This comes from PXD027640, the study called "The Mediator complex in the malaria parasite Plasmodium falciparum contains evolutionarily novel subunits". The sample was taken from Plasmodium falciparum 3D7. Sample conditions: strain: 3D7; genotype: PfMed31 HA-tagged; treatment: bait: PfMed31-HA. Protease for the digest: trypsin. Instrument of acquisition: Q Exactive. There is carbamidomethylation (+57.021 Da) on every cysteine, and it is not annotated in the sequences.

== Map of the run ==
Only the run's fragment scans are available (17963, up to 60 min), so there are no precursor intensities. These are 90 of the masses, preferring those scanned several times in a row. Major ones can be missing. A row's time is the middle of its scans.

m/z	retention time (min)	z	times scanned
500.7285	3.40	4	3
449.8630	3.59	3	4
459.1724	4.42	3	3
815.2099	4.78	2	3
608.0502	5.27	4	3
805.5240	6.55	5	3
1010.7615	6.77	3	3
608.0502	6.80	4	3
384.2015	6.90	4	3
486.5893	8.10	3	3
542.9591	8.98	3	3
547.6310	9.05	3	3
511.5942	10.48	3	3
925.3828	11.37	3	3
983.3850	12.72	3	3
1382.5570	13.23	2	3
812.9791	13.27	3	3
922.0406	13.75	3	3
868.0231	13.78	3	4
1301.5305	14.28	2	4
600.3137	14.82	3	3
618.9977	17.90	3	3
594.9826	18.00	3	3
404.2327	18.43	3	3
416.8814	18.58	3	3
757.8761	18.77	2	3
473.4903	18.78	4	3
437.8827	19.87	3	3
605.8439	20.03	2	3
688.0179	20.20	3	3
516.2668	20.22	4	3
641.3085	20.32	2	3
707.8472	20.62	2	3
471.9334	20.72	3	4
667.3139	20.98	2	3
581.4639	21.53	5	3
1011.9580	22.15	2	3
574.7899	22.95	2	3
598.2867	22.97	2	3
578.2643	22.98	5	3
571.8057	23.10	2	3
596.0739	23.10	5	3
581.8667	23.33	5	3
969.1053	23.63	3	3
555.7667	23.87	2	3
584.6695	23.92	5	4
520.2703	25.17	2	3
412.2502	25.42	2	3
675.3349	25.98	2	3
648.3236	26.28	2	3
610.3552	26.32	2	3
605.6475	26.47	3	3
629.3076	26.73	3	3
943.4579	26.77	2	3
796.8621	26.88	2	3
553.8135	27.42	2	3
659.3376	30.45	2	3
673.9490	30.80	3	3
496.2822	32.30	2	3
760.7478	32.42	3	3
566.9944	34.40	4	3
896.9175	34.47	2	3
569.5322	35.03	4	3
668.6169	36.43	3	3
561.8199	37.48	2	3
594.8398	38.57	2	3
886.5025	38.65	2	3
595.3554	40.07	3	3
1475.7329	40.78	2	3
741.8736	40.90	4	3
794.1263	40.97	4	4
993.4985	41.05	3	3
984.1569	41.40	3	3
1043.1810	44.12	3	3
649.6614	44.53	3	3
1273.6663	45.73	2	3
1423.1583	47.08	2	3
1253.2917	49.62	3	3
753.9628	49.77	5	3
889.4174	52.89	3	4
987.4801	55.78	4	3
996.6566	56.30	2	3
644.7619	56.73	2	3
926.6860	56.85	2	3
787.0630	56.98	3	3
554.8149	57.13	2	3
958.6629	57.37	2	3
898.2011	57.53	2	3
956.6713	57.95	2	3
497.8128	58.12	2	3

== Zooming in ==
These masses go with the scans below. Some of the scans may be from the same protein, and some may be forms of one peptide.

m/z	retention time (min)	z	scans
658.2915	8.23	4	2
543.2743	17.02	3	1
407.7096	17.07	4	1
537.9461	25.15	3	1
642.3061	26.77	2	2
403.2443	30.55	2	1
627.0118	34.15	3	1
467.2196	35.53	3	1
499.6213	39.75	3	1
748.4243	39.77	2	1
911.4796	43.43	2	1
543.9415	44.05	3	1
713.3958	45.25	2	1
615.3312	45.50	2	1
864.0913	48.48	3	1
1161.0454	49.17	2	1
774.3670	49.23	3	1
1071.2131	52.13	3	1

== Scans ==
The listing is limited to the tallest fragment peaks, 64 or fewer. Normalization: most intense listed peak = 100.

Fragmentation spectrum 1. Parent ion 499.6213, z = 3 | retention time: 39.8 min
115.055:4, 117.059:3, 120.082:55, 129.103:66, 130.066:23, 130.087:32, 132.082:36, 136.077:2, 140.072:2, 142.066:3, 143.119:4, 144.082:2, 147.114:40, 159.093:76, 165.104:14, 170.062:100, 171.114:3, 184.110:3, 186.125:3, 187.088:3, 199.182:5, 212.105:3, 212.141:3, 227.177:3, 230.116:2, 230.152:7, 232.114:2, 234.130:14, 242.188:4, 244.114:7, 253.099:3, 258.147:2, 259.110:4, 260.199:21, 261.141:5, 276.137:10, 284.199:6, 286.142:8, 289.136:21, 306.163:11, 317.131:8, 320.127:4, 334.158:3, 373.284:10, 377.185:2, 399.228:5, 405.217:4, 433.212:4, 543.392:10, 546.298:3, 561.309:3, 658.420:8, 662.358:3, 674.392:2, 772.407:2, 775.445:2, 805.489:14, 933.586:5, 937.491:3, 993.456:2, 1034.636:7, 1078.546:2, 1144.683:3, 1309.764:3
Putative peptide: WFQTKFDGILLK isolated at M+1 - 0.90
Marked peaks:
m/z 120.08: immonium F
m/z 129.10: y1-H2O
m/z 130.09: y1-NH3
m/z 143.12: int(GI-CO)
m/z 147.11: y1
m/z 159.09: immonium W
m/z 171.11: int(GI)
m/z 199.18: int(IL-CO)
m/z 212.11: int(QT-H2O)
m/z 212.14: int(TK-H2O)
m/z 227.18: int(IL)
m/z 230.12: int(QT)
m/z 230.15: int(TK)
m/z 242.19: y2-H2O
m/z 260.20: y2
m/z 276.14: int(FQ)
m/z 284.20: int(GIL)
m/z 286.14: int(DGI)
m/z 306.16: a2
m/z 320.13: int(FDG)
m/z 334.16: b2
m/z 373.28: y3
m/z 377.19: int(FQT)
m/z 399.23: int(DGIL)
m/z 433.21: int(FDGI)
m/z 543.39: y5
m/z 658.42: y6
m/z 805.49: y7
m/z 933.59: y8
m/z 993.46: b8-NH3
m/z 1034.64: y9
m/z 1144.68: y10-H2O
m/z 1309.76: y11

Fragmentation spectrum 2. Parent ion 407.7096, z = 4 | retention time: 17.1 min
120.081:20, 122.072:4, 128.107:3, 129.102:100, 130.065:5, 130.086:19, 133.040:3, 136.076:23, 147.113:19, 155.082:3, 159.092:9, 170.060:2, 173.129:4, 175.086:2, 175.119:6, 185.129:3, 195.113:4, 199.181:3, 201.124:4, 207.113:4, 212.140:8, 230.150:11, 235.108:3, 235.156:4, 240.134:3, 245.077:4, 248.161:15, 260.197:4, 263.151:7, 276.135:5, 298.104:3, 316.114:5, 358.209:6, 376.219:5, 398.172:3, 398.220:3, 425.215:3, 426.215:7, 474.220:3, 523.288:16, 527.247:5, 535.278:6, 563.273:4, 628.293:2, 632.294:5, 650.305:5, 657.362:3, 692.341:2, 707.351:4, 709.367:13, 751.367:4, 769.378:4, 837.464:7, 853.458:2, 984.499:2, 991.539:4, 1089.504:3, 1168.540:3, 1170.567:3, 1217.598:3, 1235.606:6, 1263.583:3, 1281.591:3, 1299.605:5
Putative peptide: VTKEDAM[+15.9949]KWFQTK - 0.99
Marked peaks:
m/z 120.08: immonium F
m/z 129.10: y1-H2O
m/z 130.09: y1-NH3
m/z 147.11: y1
m/z 159.09: immonium W
m/z 173.13: a2
m/z 201.12: b2
m/z 230.15: y2-H2O
m/z 248.16: y2
m/z 298.10: int(EDA-H2O)
m/z 316.11: int(EDA)
m/z 358.21: y3-H2O
m/z 376.22: y3
m/z 474.22: int(TKED)
m/z 523.29: y4
m/z 650.31: y10^2+
m/z 692.34: y5-NH3
m/z 709.37: y5
m/z 837.46: y6
m/z 984.50: y7
m/z 991.54: y8-CH4SO
m/z 1170.57: y9
m/z 1235.61: y10-CH4SO
m/z 1281.59: y10-H2O
m/z 1299.61: y10

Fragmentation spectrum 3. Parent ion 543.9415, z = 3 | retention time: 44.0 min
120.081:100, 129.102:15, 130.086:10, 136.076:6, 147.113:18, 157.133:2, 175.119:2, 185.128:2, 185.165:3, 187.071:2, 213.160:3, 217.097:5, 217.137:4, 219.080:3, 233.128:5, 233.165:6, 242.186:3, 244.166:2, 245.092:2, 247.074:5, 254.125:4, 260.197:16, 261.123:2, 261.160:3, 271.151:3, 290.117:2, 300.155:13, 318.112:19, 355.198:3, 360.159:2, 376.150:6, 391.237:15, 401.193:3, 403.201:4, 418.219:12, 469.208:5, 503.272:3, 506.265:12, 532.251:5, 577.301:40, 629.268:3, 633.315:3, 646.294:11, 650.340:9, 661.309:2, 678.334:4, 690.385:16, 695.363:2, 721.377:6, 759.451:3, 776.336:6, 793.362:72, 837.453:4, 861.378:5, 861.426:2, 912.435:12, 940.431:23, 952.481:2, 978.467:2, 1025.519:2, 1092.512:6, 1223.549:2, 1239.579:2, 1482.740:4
Putative peptide: FNRPYDFLADMLK - 0.99
Marked peaks:
m/z 120.08: immonium F
m/z 129.10: y1-H2O
m/z 130.09: y1-NH3
m/z 136.08: immonium Y
m/z 147.11: y1
m/z 157.13: int(LA-CO)
m/z 185.13: int(LA)
m/z 187.07: int(AD)
m/z 219.08: int(DM-CO)
m/z 233.13: int(PY-CO)
m/z 233.17: int(FL-CO)
m/z 242.19: y2-H2O
m/z 245.09: b2-NH3
m/z 247.07: int(DM)
m/z 260.20: y2
m/z 261.12: int(PY)
m/z 261.16: int(FL)
m/z 271.15: int(NR)
m/z 300.16: int(LAD)
m/z 318.11: int(ADM)
m/z 360.16: int(DML)
m/z 376.15: int(PYD)
m/z 391.24: y3
m/z 401.19: b3-NH3
m/z 418.22: b3
m/z 506.27: y4
m/z 532.25: int(RPYD)
m/z 577.30: y5
m/z 650.34: a5
m/z 661.31: b5-NH3
m/z 678.33: b5
m/z 690.39: y6
m/z 776.34: b6-NH3
m/z 793.36: b6
m/z 837.45: y7
m/z 912.44: a7
m/z 940.43: b7
m/z 952.48: y8
m/z 1239.58: b10
m/z 1482.74: y12

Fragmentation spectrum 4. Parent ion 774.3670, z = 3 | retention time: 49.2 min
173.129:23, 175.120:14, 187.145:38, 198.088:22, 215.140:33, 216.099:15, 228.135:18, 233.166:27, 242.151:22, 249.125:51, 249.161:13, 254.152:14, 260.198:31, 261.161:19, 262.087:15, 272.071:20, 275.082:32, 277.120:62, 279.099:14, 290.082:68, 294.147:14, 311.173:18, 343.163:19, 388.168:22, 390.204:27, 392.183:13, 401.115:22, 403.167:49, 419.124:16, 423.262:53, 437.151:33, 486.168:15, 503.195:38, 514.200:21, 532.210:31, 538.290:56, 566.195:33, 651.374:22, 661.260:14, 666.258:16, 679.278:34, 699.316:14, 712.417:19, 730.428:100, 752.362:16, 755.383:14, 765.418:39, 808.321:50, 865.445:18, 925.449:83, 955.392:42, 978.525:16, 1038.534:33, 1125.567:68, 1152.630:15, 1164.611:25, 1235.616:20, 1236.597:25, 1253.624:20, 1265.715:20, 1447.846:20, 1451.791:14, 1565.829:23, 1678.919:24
Putative peptide: FECELEFLQSLCNIDYIK - 0.99
Marked peaks:
m/z 198.09: int(QS-H2O)
m/z 216.10: int(QS)
m/z 228.14: int(NI)
m/z 233.17: int(FL-CO)
m/z 242.15: int(LQ)
m/z 249.13: a2
m/z 260.20: y2
m/z 261.16: int(FL)
m/z 262.09: int(EC-CO)
m/z 272.07: int(EC-H2O)
m/z 275.08: int(CN)
m/z 277.12: b2
m/z 279.10: int(DY)
m/z 290.08: int(EC)
m/z 343.16: int(NID)
m/z 388.17: int(LCN)
m/z 390.20: int(LEF)
m/z 392.18: int(IDY)
m/z 401.12: int(ECE-H2O)
m/z 403.17: int(CEL)
m/z 419.12: int(ECE)
m/z 423.26: y3
m/z 437.15: b3
m/z 503.20: int(CNID)
m/z 532.21: int(ECEL)
m/z 538.29: y4
m/z 566.20: b4
m/z 651.37: y5
m/z 679.28: b5
m/z 765.42: y6
m/z 808.32: b6
m/z 925.45: y7
m/z 955.39: b7
m/z 1038.53: y8
m/z 1125.57: y9
m/z 1235.62: y10-H2O
m/z 1236.60: y10-NH3
m/z 1253.62: y10

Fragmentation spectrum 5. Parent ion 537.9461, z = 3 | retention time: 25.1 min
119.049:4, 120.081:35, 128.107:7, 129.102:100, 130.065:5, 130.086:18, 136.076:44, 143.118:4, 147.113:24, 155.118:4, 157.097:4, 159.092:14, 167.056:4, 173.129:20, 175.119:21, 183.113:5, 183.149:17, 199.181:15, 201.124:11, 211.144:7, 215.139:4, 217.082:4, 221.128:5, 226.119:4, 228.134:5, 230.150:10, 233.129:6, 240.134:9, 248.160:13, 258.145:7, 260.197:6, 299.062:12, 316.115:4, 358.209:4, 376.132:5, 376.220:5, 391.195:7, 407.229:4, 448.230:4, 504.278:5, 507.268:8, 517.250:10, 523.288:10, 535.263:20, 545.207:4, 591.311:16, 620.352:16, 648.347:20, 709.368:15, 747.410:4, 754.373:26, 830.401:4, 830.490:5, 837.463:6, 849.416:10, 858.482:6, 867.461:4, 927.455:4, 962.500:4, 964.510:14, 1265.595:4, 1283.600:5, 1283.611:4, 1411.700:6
Against scan 2, the neutral mass is about 15.99 Da lighter. Recurring here: scan 2's b2, y1, y2, y3, y4, y5 and y6. Shifted by that mass: that scan's y10 to 1283.61.
Putative peptide: VTKEDAMKWFQTK - 0.99
Marked peaks:
m/z 120.08: immonium F
m/z 129.10: y1-H2O
m/z 130.09: y1-NH3
m/z 147.11: y1
m/z 159.09: immonium W
m/z 173.13: a2
m/z 183.11: b2-H2O
m/z 201.12: b2
m/z 230.15: y2-H2O
m/z 248.16: y2
m/z 316.12: int(EDA)
m/z 358.21: y3-H2O
m/z 376.22: y3
m/z 523.29: y4
m/z 709.37: y5
m/z 837.46: y6
m/z 1265.60: y10-H2O
m/z 1283.61: y10
m/z 1411.70: y11

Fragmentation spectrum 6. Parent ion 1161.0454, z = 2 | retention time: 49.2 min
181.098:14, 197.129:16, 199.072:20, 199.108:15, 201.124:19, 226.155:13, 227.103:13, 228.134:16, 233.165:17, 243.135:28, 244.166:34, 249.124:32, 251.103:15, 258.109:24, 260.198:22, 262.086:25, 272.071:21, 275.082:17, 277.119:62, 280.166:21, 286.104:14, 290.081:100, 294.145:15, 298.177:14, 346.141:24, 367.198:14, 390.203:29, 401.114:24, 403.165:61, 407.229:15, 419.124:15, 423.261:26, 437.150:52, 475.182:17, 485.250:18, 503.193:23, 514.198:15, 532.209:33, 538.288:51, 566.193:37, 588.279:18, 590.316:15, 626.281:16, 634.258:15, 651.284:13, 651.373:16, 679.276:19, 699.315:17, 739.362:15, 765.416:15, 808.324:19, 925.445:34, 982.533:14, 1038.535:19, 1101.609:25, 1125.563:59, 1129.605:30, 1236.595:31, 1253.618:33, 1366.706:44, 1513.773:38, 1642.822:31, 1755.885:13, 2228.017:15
Same neutral mass as scan 4, at another charge and at about the same time. Shared peaks include that scan's y3, y4, y5, y6, y7, y8, y9 and y10.
Putative peptide: FECELEFLQSLCNIDYIK - 0.99
Marked peaks:
m/z 201.12: int(SL)
m/z 228.13: int(NI)
m/z 243.14: int(EL)
m/z 249.12: a2
m/z 260.20: y2
m/z 262.09: int(EC-CO)
m/z 272.07: int(EC-H2O)
m/z 275.08: int(CN)
m/z 277.12: b2
m/z 290.08: int(EC)
m/z 390.20: int(LEF)
m/z 401.11: int(ECE-H2O)
m/z 403.17: int(CEL)
m/z 419.12: int(ECE)
m/z 423.26: y3
m/z 437.15: b3
m/z 503.19: int(CNID)
m/z 532.21: int(ECEL)
m/z 538.29: y4
m/z 566.19: b4
m/z 651.28: a5
m/z 651.37: y5
m/z 679.28: b5
m/z 765.42: y6
m/z 808.32: b6
m/z 925.45: y7
m/z 1038.54: y8
m/z 1125.56: y9
m/z 1236.60: y10-NH3
m/z 1253.62: y10
m/z 1366.71: y11
m/z 1513.77: y12
m/z 1642.82: y13

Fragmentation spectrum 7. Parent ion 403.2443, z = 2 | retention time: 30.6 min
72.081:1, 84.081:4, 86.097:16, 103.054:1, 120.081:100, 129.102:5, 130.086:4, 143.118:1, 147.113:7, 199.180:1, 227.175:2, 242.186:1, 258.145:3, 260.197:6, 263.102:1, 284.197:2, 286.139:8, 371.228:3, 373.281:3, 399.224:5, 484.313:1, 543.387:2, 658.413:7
Putative peptide: FDGILLK - 0.99
Marked peaks:
m/z 84.08: immonium K-NH3
m/z 86.10: immonium L/I
m/z 120.08: immonium F
m/z 129.10: y1-H2O
m/z 130.09: y1-NH3
m/z 147.11: y1
m/z 199.18: int(IL-CO)
m/z 227.18: int(IL)
m/z 242.19: y2-H2O
m/z 260.20: y2
m/z 263.10: b2
m/z 284.20: int(GIL)
m/z 286.14: int(DGI)
m/z 373.28: y3
m/z 399.22: int(DGIL)
m/z 543.39: y5
m/z 658.41: y6

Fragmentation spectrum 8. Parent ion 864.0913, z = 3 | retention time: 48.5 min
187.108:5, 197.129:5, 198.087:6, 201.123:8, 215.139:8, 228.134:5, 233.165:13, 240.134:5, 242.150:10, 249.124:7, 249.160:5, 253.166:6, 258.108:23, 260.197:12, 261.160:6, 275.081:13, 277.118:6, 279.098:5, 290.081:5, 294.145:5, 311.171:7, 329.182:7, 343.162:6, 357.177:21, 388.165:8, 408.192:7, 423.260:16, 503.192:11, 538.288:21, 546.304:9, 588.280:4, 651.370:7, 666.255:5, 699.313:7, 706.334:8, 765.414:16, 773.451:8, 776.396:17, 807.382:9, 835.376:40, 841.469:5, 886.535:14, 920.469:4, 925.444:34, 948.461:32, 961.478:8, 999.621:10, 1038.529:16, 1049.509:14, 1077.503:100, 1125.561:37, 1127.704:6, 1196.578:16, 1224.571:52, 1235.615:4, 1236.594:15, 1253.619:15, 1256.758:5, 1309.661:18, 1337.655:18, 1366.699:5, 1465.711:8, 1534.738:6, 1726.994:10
Compared with scan 4, this peptide measures about 269.17 Da heavier. Recurring here: that scan's y3, y4, y5, y6, y7, y8, y9 and y10. Moved by the same mass: scan 4's b2 to 546.30 (b4 here), b3 to 706.33 (b5 here), b4 to 835.38 (b6 here), b5 to 948.46 (b7 here), b6 to 1077.50 (b8 here).
Putative peptide: LRFECELEFLQSLCNIDYIK - 0.99
Marked peaks:
m/z 201.12: int(SL)
m/z 228.13: int(NI)
m/z 233.17: int(FL-CO)
m/z 242.15: int(LQ)
m/z 249.12: int(FE-CO)
m/z 253.17: b2-NH3
m/z 260.20: y2
m/z 261.16: int(FL)
m/z 275.08: int(CN)
m/z 277.12: int(FE)
m/z 279.10: int(DY)
m/z 290.08: int(EC)
m/z 311.17: int(LQS-H2O)
m/z 329.18: int(LQS)
m/z 343.16: int(NID)
m/z 388.17: int(LCN)
m/z 423.26: y3
m/z 503.19: int(CNID)
m/z 538.29: y4
m/z 546.30: b4
m/z 651.37: y5
m/z 706.33: b5
m/z 765.41: y6
m/z 807.38: a6
m/z 835.38: b6
m/z 920.47: a7
m/z 925.44: y7
m/z 948.46: b7
m/z 1038.53: y8
m/z 1049.51: a8
m/z 1077.50: b8
m/z 1125.56: y9
m/z 1196.58: a9
m/z 1224.57: b9
m/z 1235.62: y10-H2O
m/z 1236.59: y10-NH3
m/z 1253.62: y10
m/z 1309.66: a10
m/z 1337.66: b10
m/z 1366.70: y11
m/z 1465.71: b11
m/z 1534.74: b12-H2O

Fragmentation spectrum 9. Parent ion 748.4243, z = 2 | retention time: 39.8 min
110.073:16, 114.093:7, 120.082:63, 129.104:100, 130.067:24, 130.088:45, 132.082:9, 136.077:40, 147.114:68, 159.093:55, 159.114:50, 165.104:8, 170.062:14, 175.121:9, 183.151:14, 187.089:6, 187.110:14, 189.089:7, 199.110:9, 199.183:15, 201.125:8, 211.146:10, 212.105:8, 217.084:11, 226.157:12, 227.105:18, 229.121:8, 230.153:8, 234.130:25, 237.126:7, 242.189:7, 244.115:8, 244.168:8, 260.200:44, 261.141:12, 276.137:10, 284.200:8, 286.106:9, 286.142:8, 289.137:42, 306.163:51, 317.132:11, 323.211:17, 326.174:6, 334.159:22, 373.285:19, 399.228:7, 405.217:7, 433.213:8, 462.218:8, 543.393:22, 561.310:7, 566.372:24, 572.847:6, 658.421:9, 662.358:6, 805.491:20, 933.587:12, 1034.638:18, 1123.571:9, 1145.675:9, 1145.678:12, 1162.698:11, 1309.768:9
Compared with scan 7, this peptide measures about 690.36 Da heavier. Shared peaks include that scan's y1, y2, y3, y5 and y6.
Putative peptide: WFQTKFDGILLK - 0.90
Marked peaks:
m/z 120.08: immonium F
m/z 129.10: y1-H2O
m/z 130.09: y1-NH3
m/z 147.11: y1
m/z 159.09: immonium W
m/z 230.15: int(TK)
m/z 242.19: y2-H2O
m/z 260.20: y2
m/z 276.14: int(FQ)
m/z 284.20: int(GIL)
m/z 286.14: int(DGI)
m/z 306.16: a2
m/z 334.16: b2
m/z 373.29: y3
m/z 399.23: int(DGIL)
m/z 433.21: int(FDGI)
m/z 462.22: b3
m/z 543.39: y5
m/z 572.85: y10-H2O^2+
m/z 658.42: y6
m/z 805.49: y7
m/z 933.59: y8
m/z 1034.64: y9
m/z 1123.57: b9
m/z 1145.68: y10-NH3
m/z 1162.70: y10
m/z 1309.77: y11

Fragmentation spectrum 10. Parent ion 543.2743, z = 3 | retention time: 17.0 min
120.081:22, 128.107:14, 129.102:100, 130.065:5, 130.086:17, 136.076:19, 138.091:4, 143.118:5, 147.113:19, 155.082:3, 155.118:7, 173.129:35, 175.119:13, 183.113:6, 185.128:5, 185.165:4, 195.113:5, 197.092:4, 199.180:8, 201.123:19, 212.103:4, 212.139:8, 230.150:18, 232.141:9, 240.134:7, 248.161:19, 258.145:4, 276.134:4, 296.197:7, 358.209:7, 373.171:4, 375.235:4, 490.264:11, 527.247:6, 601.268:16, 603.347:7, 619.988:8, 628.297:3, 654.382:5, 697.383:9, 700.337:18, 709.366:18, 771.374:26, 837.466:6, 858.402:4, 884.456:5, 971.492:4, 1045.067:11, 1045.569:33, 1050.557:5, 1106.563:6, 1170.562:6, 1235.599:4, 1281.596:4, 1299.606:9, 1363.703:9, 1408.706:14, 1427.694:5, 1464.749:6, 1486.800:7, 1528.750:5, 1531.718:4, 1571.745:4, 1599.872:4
The same neutral mass as scan 2, at another charge and at about the same time. The peaks in common include scan 2's b2, y1, y2, y5, y6, y9 and y10.
Putative peptide: VTKEDAM[+15.9949]KWFQTK - 0.99
Marked peaks:
m/z 120.08: immonium F
m/z 129.10: y1-H2O
m/z 130.09: y1-NH3
m/z 147.11: y1
m/z 173.13: a2
m/z 183.11: b2-H2O
m/z 201.12: b2
m/z 230.15: y2-H2O
m/z 248.16: y2
m/z 358.21: y3-H2O
m/z 373.17: int(KED)
m/z 709.37: y5
m/z 837.47: y6
m/z 1106.56: y9-CH4SO
m/z 1170.56: y9
m/z 1235.60: y10-CH4SO
m/z 1281.60: y10-H2O
m/z 1299.61: y10
m/z 1363.70: y11-CH4SO
m/z 1427.69: y11
m/z 1464.75: y12-CH4SO
m/z 1528.75: y12

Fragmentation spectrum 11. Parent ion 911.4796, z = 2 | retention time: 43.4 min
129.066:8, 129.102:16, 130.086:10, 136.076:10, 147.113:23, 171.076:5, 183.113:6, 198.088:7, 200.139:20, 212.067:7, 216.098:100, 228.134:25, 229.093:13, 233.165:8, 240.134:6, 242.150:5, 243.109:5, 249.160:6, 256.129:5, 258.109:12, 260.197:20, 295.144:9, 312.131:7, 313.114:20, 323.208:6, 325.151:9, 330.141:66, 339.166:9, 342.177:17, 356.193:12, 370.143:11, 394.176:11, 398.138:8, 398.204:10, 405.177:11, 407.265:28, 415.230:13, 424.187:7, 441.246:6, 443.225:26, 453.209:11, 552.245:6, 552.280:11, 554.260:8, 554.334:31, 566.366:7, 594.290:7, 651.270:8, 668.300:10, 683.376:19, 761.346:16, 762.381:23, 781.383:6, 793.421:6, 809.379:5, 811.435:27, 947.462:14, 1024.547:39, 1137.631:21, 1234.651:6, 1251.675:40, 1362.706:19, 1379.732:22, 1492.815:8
Putative peptide: TNNLQNLNVQEFFIK - 0.99
Marked peaks:
m/z 129.10: y1-H2O
m/z 130.09: y1-NH3
m/z 147.11: y1
m/z 198.09: b2-H2O
m/z 200.14: int(NL-CO)
m/z 216.10: b2
m/z 228.13: int(NL)
m/z 229.09: int(NN)
m/z 242.15: int(LQ)
m/z 243.11: int(QN)
m/z 258.11: int(QE)
m/z 260.20: y2
m/z 295.14: int(FF)
m/z 312.13: b3-H2O
m/z 313.11: b3-NH3
m/z 330.14: b3
m/z 342.18: int(NNL)
m/z 356.19: int(NLQ)
m/z 405.18: int(QEF)
m/z 407.27: y3
m/z 415.23: a4
m/z 424.19: int(EFF)
m/z 441.25: int(NLNV)
m/z 443.23: b4
m/z 552.25: int(QEFF)
m/z 554.26: b5-NH3
m/z 554.33: y4
m/z 668.30: b6-NH3
m/z 683.38: y5
m/z 781.38: b7-NH3
m/z 793.42: y6-H2O
m/z 811.44: y6
m/z 1024.55: y8
m/z 1137.63: y9
m/z 1234.65: y10-NH3
m/z 1251.68: y10
m/z 1362.71: y11-NH3
m/z 1379.73: y11
m/z 1492.82: y12

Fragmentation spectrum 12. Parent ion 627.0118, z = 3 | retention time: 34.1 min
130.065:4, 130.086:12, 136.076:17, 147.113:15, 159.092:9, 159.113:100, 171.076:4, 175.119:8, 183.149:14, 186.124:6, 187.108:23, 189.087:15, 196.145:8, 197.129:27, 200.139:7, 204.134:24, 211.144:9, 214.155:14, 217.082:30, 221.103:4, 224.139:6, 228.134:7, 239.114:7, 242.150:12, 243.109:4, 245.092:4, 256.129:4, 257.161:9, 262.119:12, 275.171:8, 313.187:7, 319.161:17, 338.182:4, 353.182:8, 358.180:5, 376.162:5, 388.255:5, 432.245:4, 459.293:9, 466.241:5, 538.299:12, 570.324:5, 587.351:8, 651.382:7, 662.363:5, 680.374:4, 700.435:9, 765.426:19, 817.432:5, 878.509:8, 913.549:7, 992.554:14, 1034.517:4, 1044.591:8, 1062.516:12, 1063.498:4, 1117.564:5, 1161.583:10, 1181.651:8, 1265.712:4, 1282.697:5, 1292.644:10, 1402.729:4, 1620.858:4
Putative peptide: QLQNITHMNVIQALQK - 0.99
Marked peaks:
m/z 130.09: y1-NH3
m/z 147.11: y1
m/z 214.16: a2
m/z 224.14: b2-H2O
m/z 242.15: b2
m/z 257.16: y2-H2O
m/z 275.17: y2
m/z 313.19: int(IQA)
m/z 353.18: b3-NH3
m/z 388.26: y3
m/z 459.29: y4
m/z 466.24: b4-H2O
m/z 570.32: y5-NH3
m/z 587.35: y5
m/z 680.37: b6-H2O
m/z 700.44: y6
m/z 817.43: b7-H2O
m/z 913.55: y8
m/z 1044.59: y9
m/z 1062.52: b9-H2O
m/z 1063.50: b9-NH3
m/z 1161.58: b10-H2O
m/z 1181.65: y10
m/z 1282.70: y11
m/z 1402.73: b12-H2O
m/z 1620.86: y14-NH3

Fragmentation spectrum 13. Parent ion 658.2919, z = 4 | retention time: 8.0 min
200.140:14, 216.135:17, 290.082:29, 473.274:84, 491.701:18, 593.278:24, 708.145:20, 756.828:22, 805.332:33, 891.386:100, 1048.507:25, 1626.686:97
Putative peptide: no peptide assigned

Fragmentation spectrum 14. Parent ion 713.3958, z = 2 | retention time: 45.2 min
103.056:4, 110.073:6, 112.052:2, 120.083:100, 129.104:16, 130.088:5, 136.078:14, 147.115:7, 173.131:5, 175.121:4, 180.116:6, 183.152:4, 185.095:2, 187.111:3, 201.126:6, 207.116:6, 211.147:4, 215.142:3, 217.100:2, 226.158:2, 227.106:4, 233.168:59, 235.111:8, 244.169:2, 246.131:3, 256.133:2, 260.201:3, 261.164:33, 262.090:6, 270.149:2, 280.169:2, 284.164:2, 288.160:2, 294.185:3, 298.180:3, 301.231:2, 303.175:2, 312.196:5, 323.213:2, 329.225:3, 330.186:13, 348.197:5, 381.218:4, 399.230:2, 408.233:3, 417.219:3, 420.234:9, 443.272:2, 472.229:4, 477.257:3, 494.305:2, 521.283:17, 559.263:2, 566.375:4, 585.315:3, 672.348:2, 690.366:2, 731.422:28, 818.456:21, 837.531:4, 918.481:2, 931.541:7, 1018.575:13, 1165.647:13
Putative peptide: FLFSLSPITCIK - 0.99
Marked peaks:
m/z 120.08: immonium F
m/z 129.10: y1-H2O
m/z 130.09: y1-NH3
m/z 147.12: y1
m/z 173.13: int(SL-CO)
m/z 183.15: int(PI-CO)
m/z 185.10: int(SP)
m/z 201.13: int(SL)
m/z 207.12: int(FS-CO)
m/z 211.15: int(PI)
m/z 215.14: int(IT)
m/z 217.10: int(FS-H2O)
m/z 233.17: a2
m/z 235.11: int(FS)
m/z 260.20: y2
m/z 261.16: b2
m/z 262.09: int(TC)
m/z 270.15: int(SLS-H2O)
m/z 280.17: int(LSP-H2O)
m/z 288.16: int(SLS)
m/z 294.19: int(PIT-H2O)
m/z 298.18: int(LSP)
m/z 312.20: int(PIT)
m/z 330.19: int(LFS-H2O)
m/z 348.20: int(LFS)
m/z 399.23: int(SPIT)
m/z 408.23: b3
m/z 420.23: y3
m/z 472.23: int(PITC)
m/z 477.26: b4-H2O
m/z 521.28: y4
m/z 585.32: int(PITCI)
m/z 731.42: y6
m/z 818.46: y7
m/z 931.54: y8
m/z 1018.58: y9
m/z 1165.65: y10

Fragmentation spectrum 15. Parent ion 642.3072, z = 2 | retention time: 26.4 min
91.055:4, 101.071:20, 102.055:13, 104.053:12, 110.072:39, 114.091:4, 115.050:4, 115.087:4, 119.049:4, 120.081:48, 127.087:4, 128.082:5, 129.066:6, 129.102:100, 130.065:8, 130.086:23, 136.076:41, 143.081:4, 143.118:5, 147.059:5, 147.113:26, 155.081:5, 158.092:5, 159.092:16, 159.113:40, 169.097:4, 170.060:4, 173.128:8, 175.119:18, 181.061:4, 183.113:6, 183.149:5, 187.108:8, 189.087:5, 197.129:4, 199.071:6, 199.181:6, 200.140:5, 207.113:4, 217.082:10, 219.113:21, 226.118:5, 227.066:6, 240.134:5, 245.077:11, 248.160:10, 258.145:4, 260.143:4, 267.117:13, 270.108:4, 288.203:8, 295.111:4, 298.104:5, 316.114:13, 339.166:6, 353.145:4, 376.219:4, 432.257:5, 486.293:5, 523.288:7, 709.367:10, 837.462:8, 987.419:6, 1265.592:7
Compared with scan 5, the neutral mass is about 328.22 Da lighter. Shared peaks include scan 5's y1, y2, y3, y4, y5 and y6.
Putative peptide: EDAMKWFQTK - 0.99
Marked peaks:
m/z 101.07: immonium Q
m/z 102.06: a1
m/z 104.05: immonium M
m/z 120.08: immonium F
m/z 129.10: y1-H2O
m/z 130.09: y1-NH3
m/z 147.11: y1
m/z 159.09: immonium W
m/z 217.08: a2
m/z 227.07: b2-H2O
m/z 245.08: b2
m/z 248.16: y2
m/z 298.10: b3-H2O
m/z 316.11: b3
m/z 376.22: y3
m/z 523.29: y4
m/z 709.37: y5
m/z 837.46: y6

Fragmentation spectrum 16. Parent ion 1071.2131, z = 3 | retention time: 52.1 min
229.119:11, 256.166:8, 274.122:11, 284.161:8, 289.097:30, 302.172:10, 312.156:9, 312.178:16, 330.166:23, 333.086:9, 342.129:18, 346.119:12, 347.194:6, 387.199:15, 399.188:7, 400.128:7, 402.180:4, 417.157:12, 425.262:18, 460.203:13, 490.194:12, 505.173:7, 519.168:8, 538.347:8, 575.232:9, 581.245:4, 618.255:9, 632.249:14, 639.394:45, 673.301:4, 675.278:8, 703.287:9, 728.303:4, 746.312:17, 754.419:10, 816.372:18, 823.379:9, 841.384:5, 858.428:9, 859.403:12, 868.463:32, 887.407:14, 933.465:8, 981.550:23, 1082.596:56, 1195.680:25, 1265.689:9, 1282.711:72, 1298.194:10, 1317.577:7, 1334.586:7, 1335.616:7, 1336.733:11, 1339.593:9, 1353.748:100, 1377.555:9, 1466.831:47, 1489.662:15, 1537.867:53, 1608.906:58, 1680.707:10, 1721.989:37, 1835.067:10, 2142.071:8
Putative peptide: no peptide assigned

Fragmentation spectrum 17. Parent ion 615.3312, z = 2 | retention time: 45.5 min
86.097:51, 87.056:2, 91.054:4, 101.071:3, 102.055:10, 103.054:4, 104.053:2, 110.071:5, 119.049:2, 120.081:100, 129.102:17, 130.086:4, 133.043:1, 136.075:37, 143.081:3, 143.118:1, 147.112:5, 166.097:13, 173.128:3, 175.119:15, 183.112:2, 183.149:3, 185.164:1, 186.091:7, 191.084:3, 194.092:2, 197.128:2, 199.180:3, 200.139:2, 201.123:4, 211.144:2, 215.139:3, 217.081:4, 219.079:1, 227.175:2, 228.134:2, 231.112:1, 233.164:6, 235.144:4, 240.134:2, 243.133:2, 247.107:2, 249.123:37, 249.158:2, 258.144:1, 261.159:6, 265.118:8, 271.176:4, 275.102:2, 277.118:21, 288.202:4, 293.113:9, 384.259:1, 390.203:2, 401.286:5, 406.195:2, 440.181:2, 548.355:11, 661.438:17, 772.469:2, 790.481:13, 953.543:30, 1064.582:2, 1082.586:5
Putative peptide: FEYELFLLR - 0.99
Marked peaks:
m/z 86.10: immonium L/I
m/z 102.06: immonium E
m/z 120.08: immonium F
m/z 136.08: immonium Y
m/z 175.12: y1
m/z 199.18: int(LL-CO)
m/z 215.14: int(EL-CO)
m/z 227.18: int(LL)
m/z 233.16: int(LF-CO)
m/z 243.13: int(EL)
m/z 249.12: a2
m/z 261.16: int(LF)
m/z 265.12: int(EY-CO)
m/z 271.18: y2-NH3
m/z 275.10: int(EY-H2O)
m/z 277.12: b2
m/z 288.20: y2
m/z 293.11: int(EY)
m/z 384.26: y3-NH3
m/z 390.20: int(ELF)
m/z 401.29: y3
m/z 406.20: int(YEL)
m/z 440.18: b3
m/z 548.36: y4
m/z 661.44: y5
m/z 772.47: y6-H2O
m/z 790.48: y6
m/z 953.54: y7
m/z 1064.58: y8-H2O
m/z 1082.59: y8

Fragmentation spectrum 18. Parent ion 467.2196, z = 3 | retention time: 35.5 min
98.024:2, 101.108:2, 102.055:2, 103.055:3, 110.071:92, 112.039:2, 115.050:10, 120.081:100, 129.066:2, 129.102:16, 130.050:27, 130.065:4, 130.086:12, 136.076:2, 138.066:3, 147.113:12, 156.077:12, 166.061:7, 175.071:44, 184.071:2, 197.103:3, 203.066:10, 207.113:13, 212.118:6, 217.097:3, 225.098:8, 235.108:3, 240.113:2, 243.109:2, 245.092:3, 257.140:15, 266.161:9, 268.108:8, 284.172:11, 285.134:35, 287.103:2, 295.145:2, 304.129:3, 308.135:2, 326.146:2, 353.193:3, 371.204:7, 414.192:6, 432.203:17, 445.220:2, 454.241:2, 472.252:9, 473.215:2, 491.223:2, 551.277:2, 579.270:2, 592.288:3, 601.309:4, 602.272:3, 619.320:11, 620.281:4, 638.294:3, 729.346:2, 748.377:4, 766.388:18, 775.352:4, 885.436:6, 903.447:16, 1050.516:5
Putative peptide: DSFFHFFTSHK - 0.99
Marked peaks:
m/z 101.11: immonium K
m/z 110.07: immonium H
m/z 120.08: immonium F
m/z 129.10: y1-H2O
m/z 130.09: y1-NH3
m/z 147.11: y1
m/z 175.07: a2
m/z 197.10: int(SH-CO)
m/z 203.07: b2
m/z 207.11: int(SF-CO)
m/z 217.10: int(SF-H2O)
m/z 225.10: int(SH)
m/z 235.11: int(SF)
m/z 257.14: int(FH-CO)
m/z 266.16: y2-H2O
m/z 284.17: y2
m/z 285.13: int(FH)
m/z 295.15: int(FF)
m/z 308.14: int(TSH-H2O)
m/z 326.15: int(TSH)
m/z 353.19: y3-H2O
m/z 371.20: y3
m/z 432.20: int(FFH)
m/z 454.24: y4-H2O
m/z 472.25: y4
m/z 473.22: int(FTSH)
m/z 579.27: int(FFHF)
m/z 601.31: y5-H2O
m/z 619.32: y5
m/z 748.38: y6-H2O
m/z 766.39: y6
m/z 885.44: y7-H2O
m/z 903.45: y7
m/z 1050.52: y8

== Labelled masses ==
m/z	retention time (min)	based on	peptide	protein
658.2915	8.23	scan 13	no label	-
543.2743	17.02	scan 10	VTKEDAM[+15.9949]KWFQTK	60S ribosomal protein L11a, putative (Q8IBQ6)
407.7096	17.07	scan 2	VTKEDAM[+15.9949]KWFQTK	60S ribosomal protein L11a, putative (Q8IBQ6)
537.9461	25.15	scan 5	VTKEDAMKWFQTK	60S ribosomal protein L11a, putative (Q8IBQ6)
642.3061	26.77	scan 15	EDAMKWFQTK	60S ribosomal protein L11a, putative (Q8IBQ6)
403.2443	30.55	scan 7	FDGILLK	60S ribosomal protein L11a, putative (Q8IBQ6)
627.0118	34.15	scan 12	QLQNITHMNVIQALQK	rRNA-processing protein EBP2, putative (Q8IJC1)
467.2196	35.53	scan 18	DSFFHFFTSHK	Nucleosome assembly protein (Q8I608)
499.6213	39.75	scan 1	WFQTKFDGILLK isolated at M+1	60S ribosomal protein L11a, putative (Q8IBQ6)
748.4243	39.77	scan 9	WFQTKFDGILLK	60S ribosomal protein L11a, putative (Q8IBQ6)
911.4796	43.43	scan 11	TNNLQNLNVQEFFIK	rRNA-processing protein EBP2, putative (Q8IJC1)
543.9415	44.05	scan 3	FNRPYDFLADMLK	rRNA-processing protein EBP2, putative (Q8IJC1)
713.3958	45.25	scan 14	FLFSLSPITCIK	Myosin F, putative (Q8IE50)
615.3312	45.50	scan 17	FEYELFLLR	Nucleosome assembly protein (Q8I608)
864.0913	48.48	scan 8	LRFECELEFLQSLCNIDYIK	Mediator of RNA polymerase II transcription subunit 31 (Q8IK88)
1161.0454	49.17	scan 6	FECELEFLQSLCNIDYIK	Mediator of RNA polymerase II transcription subunit 31 (Q8IK88)
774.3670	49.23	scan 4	FECELEFLQSLCNIDYIK	Mediator of RNA polymerase II transcription subunit 31 (Q8IK88)
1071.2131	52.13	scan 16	no label	-

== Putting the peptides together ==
- Scans 1, 2, 5, 7, 9, 10 and 15: 4 peptides of 60S ribosomal protein L11a, putative (PF3D7_0719600, Q8IBQ6). These scans cover residues 154-173 of its 173 residues.
- Scans 3, 11 and 12: 3 peptides of rRNA-processing protein EBP2, putative (PF3D7_1028300, Q8IJC1). These scans cover residues 130-145, 153-165 and 230-244 of its 315 residues.
- Scans 4, 6 and 8: 2 peptides of Mediator of RNA polymerase II transcription subunit 31 (PF3D7_1475000, Q8IK88). These scans cover residues 36-55 of its 132 residues.
- Scans 17 and 18: 2 peptides of Nucleosome assembly protein (PF3D7_1203700, Q8I608). These scans cover residues 60-68 and 223-233 of its 347 residues.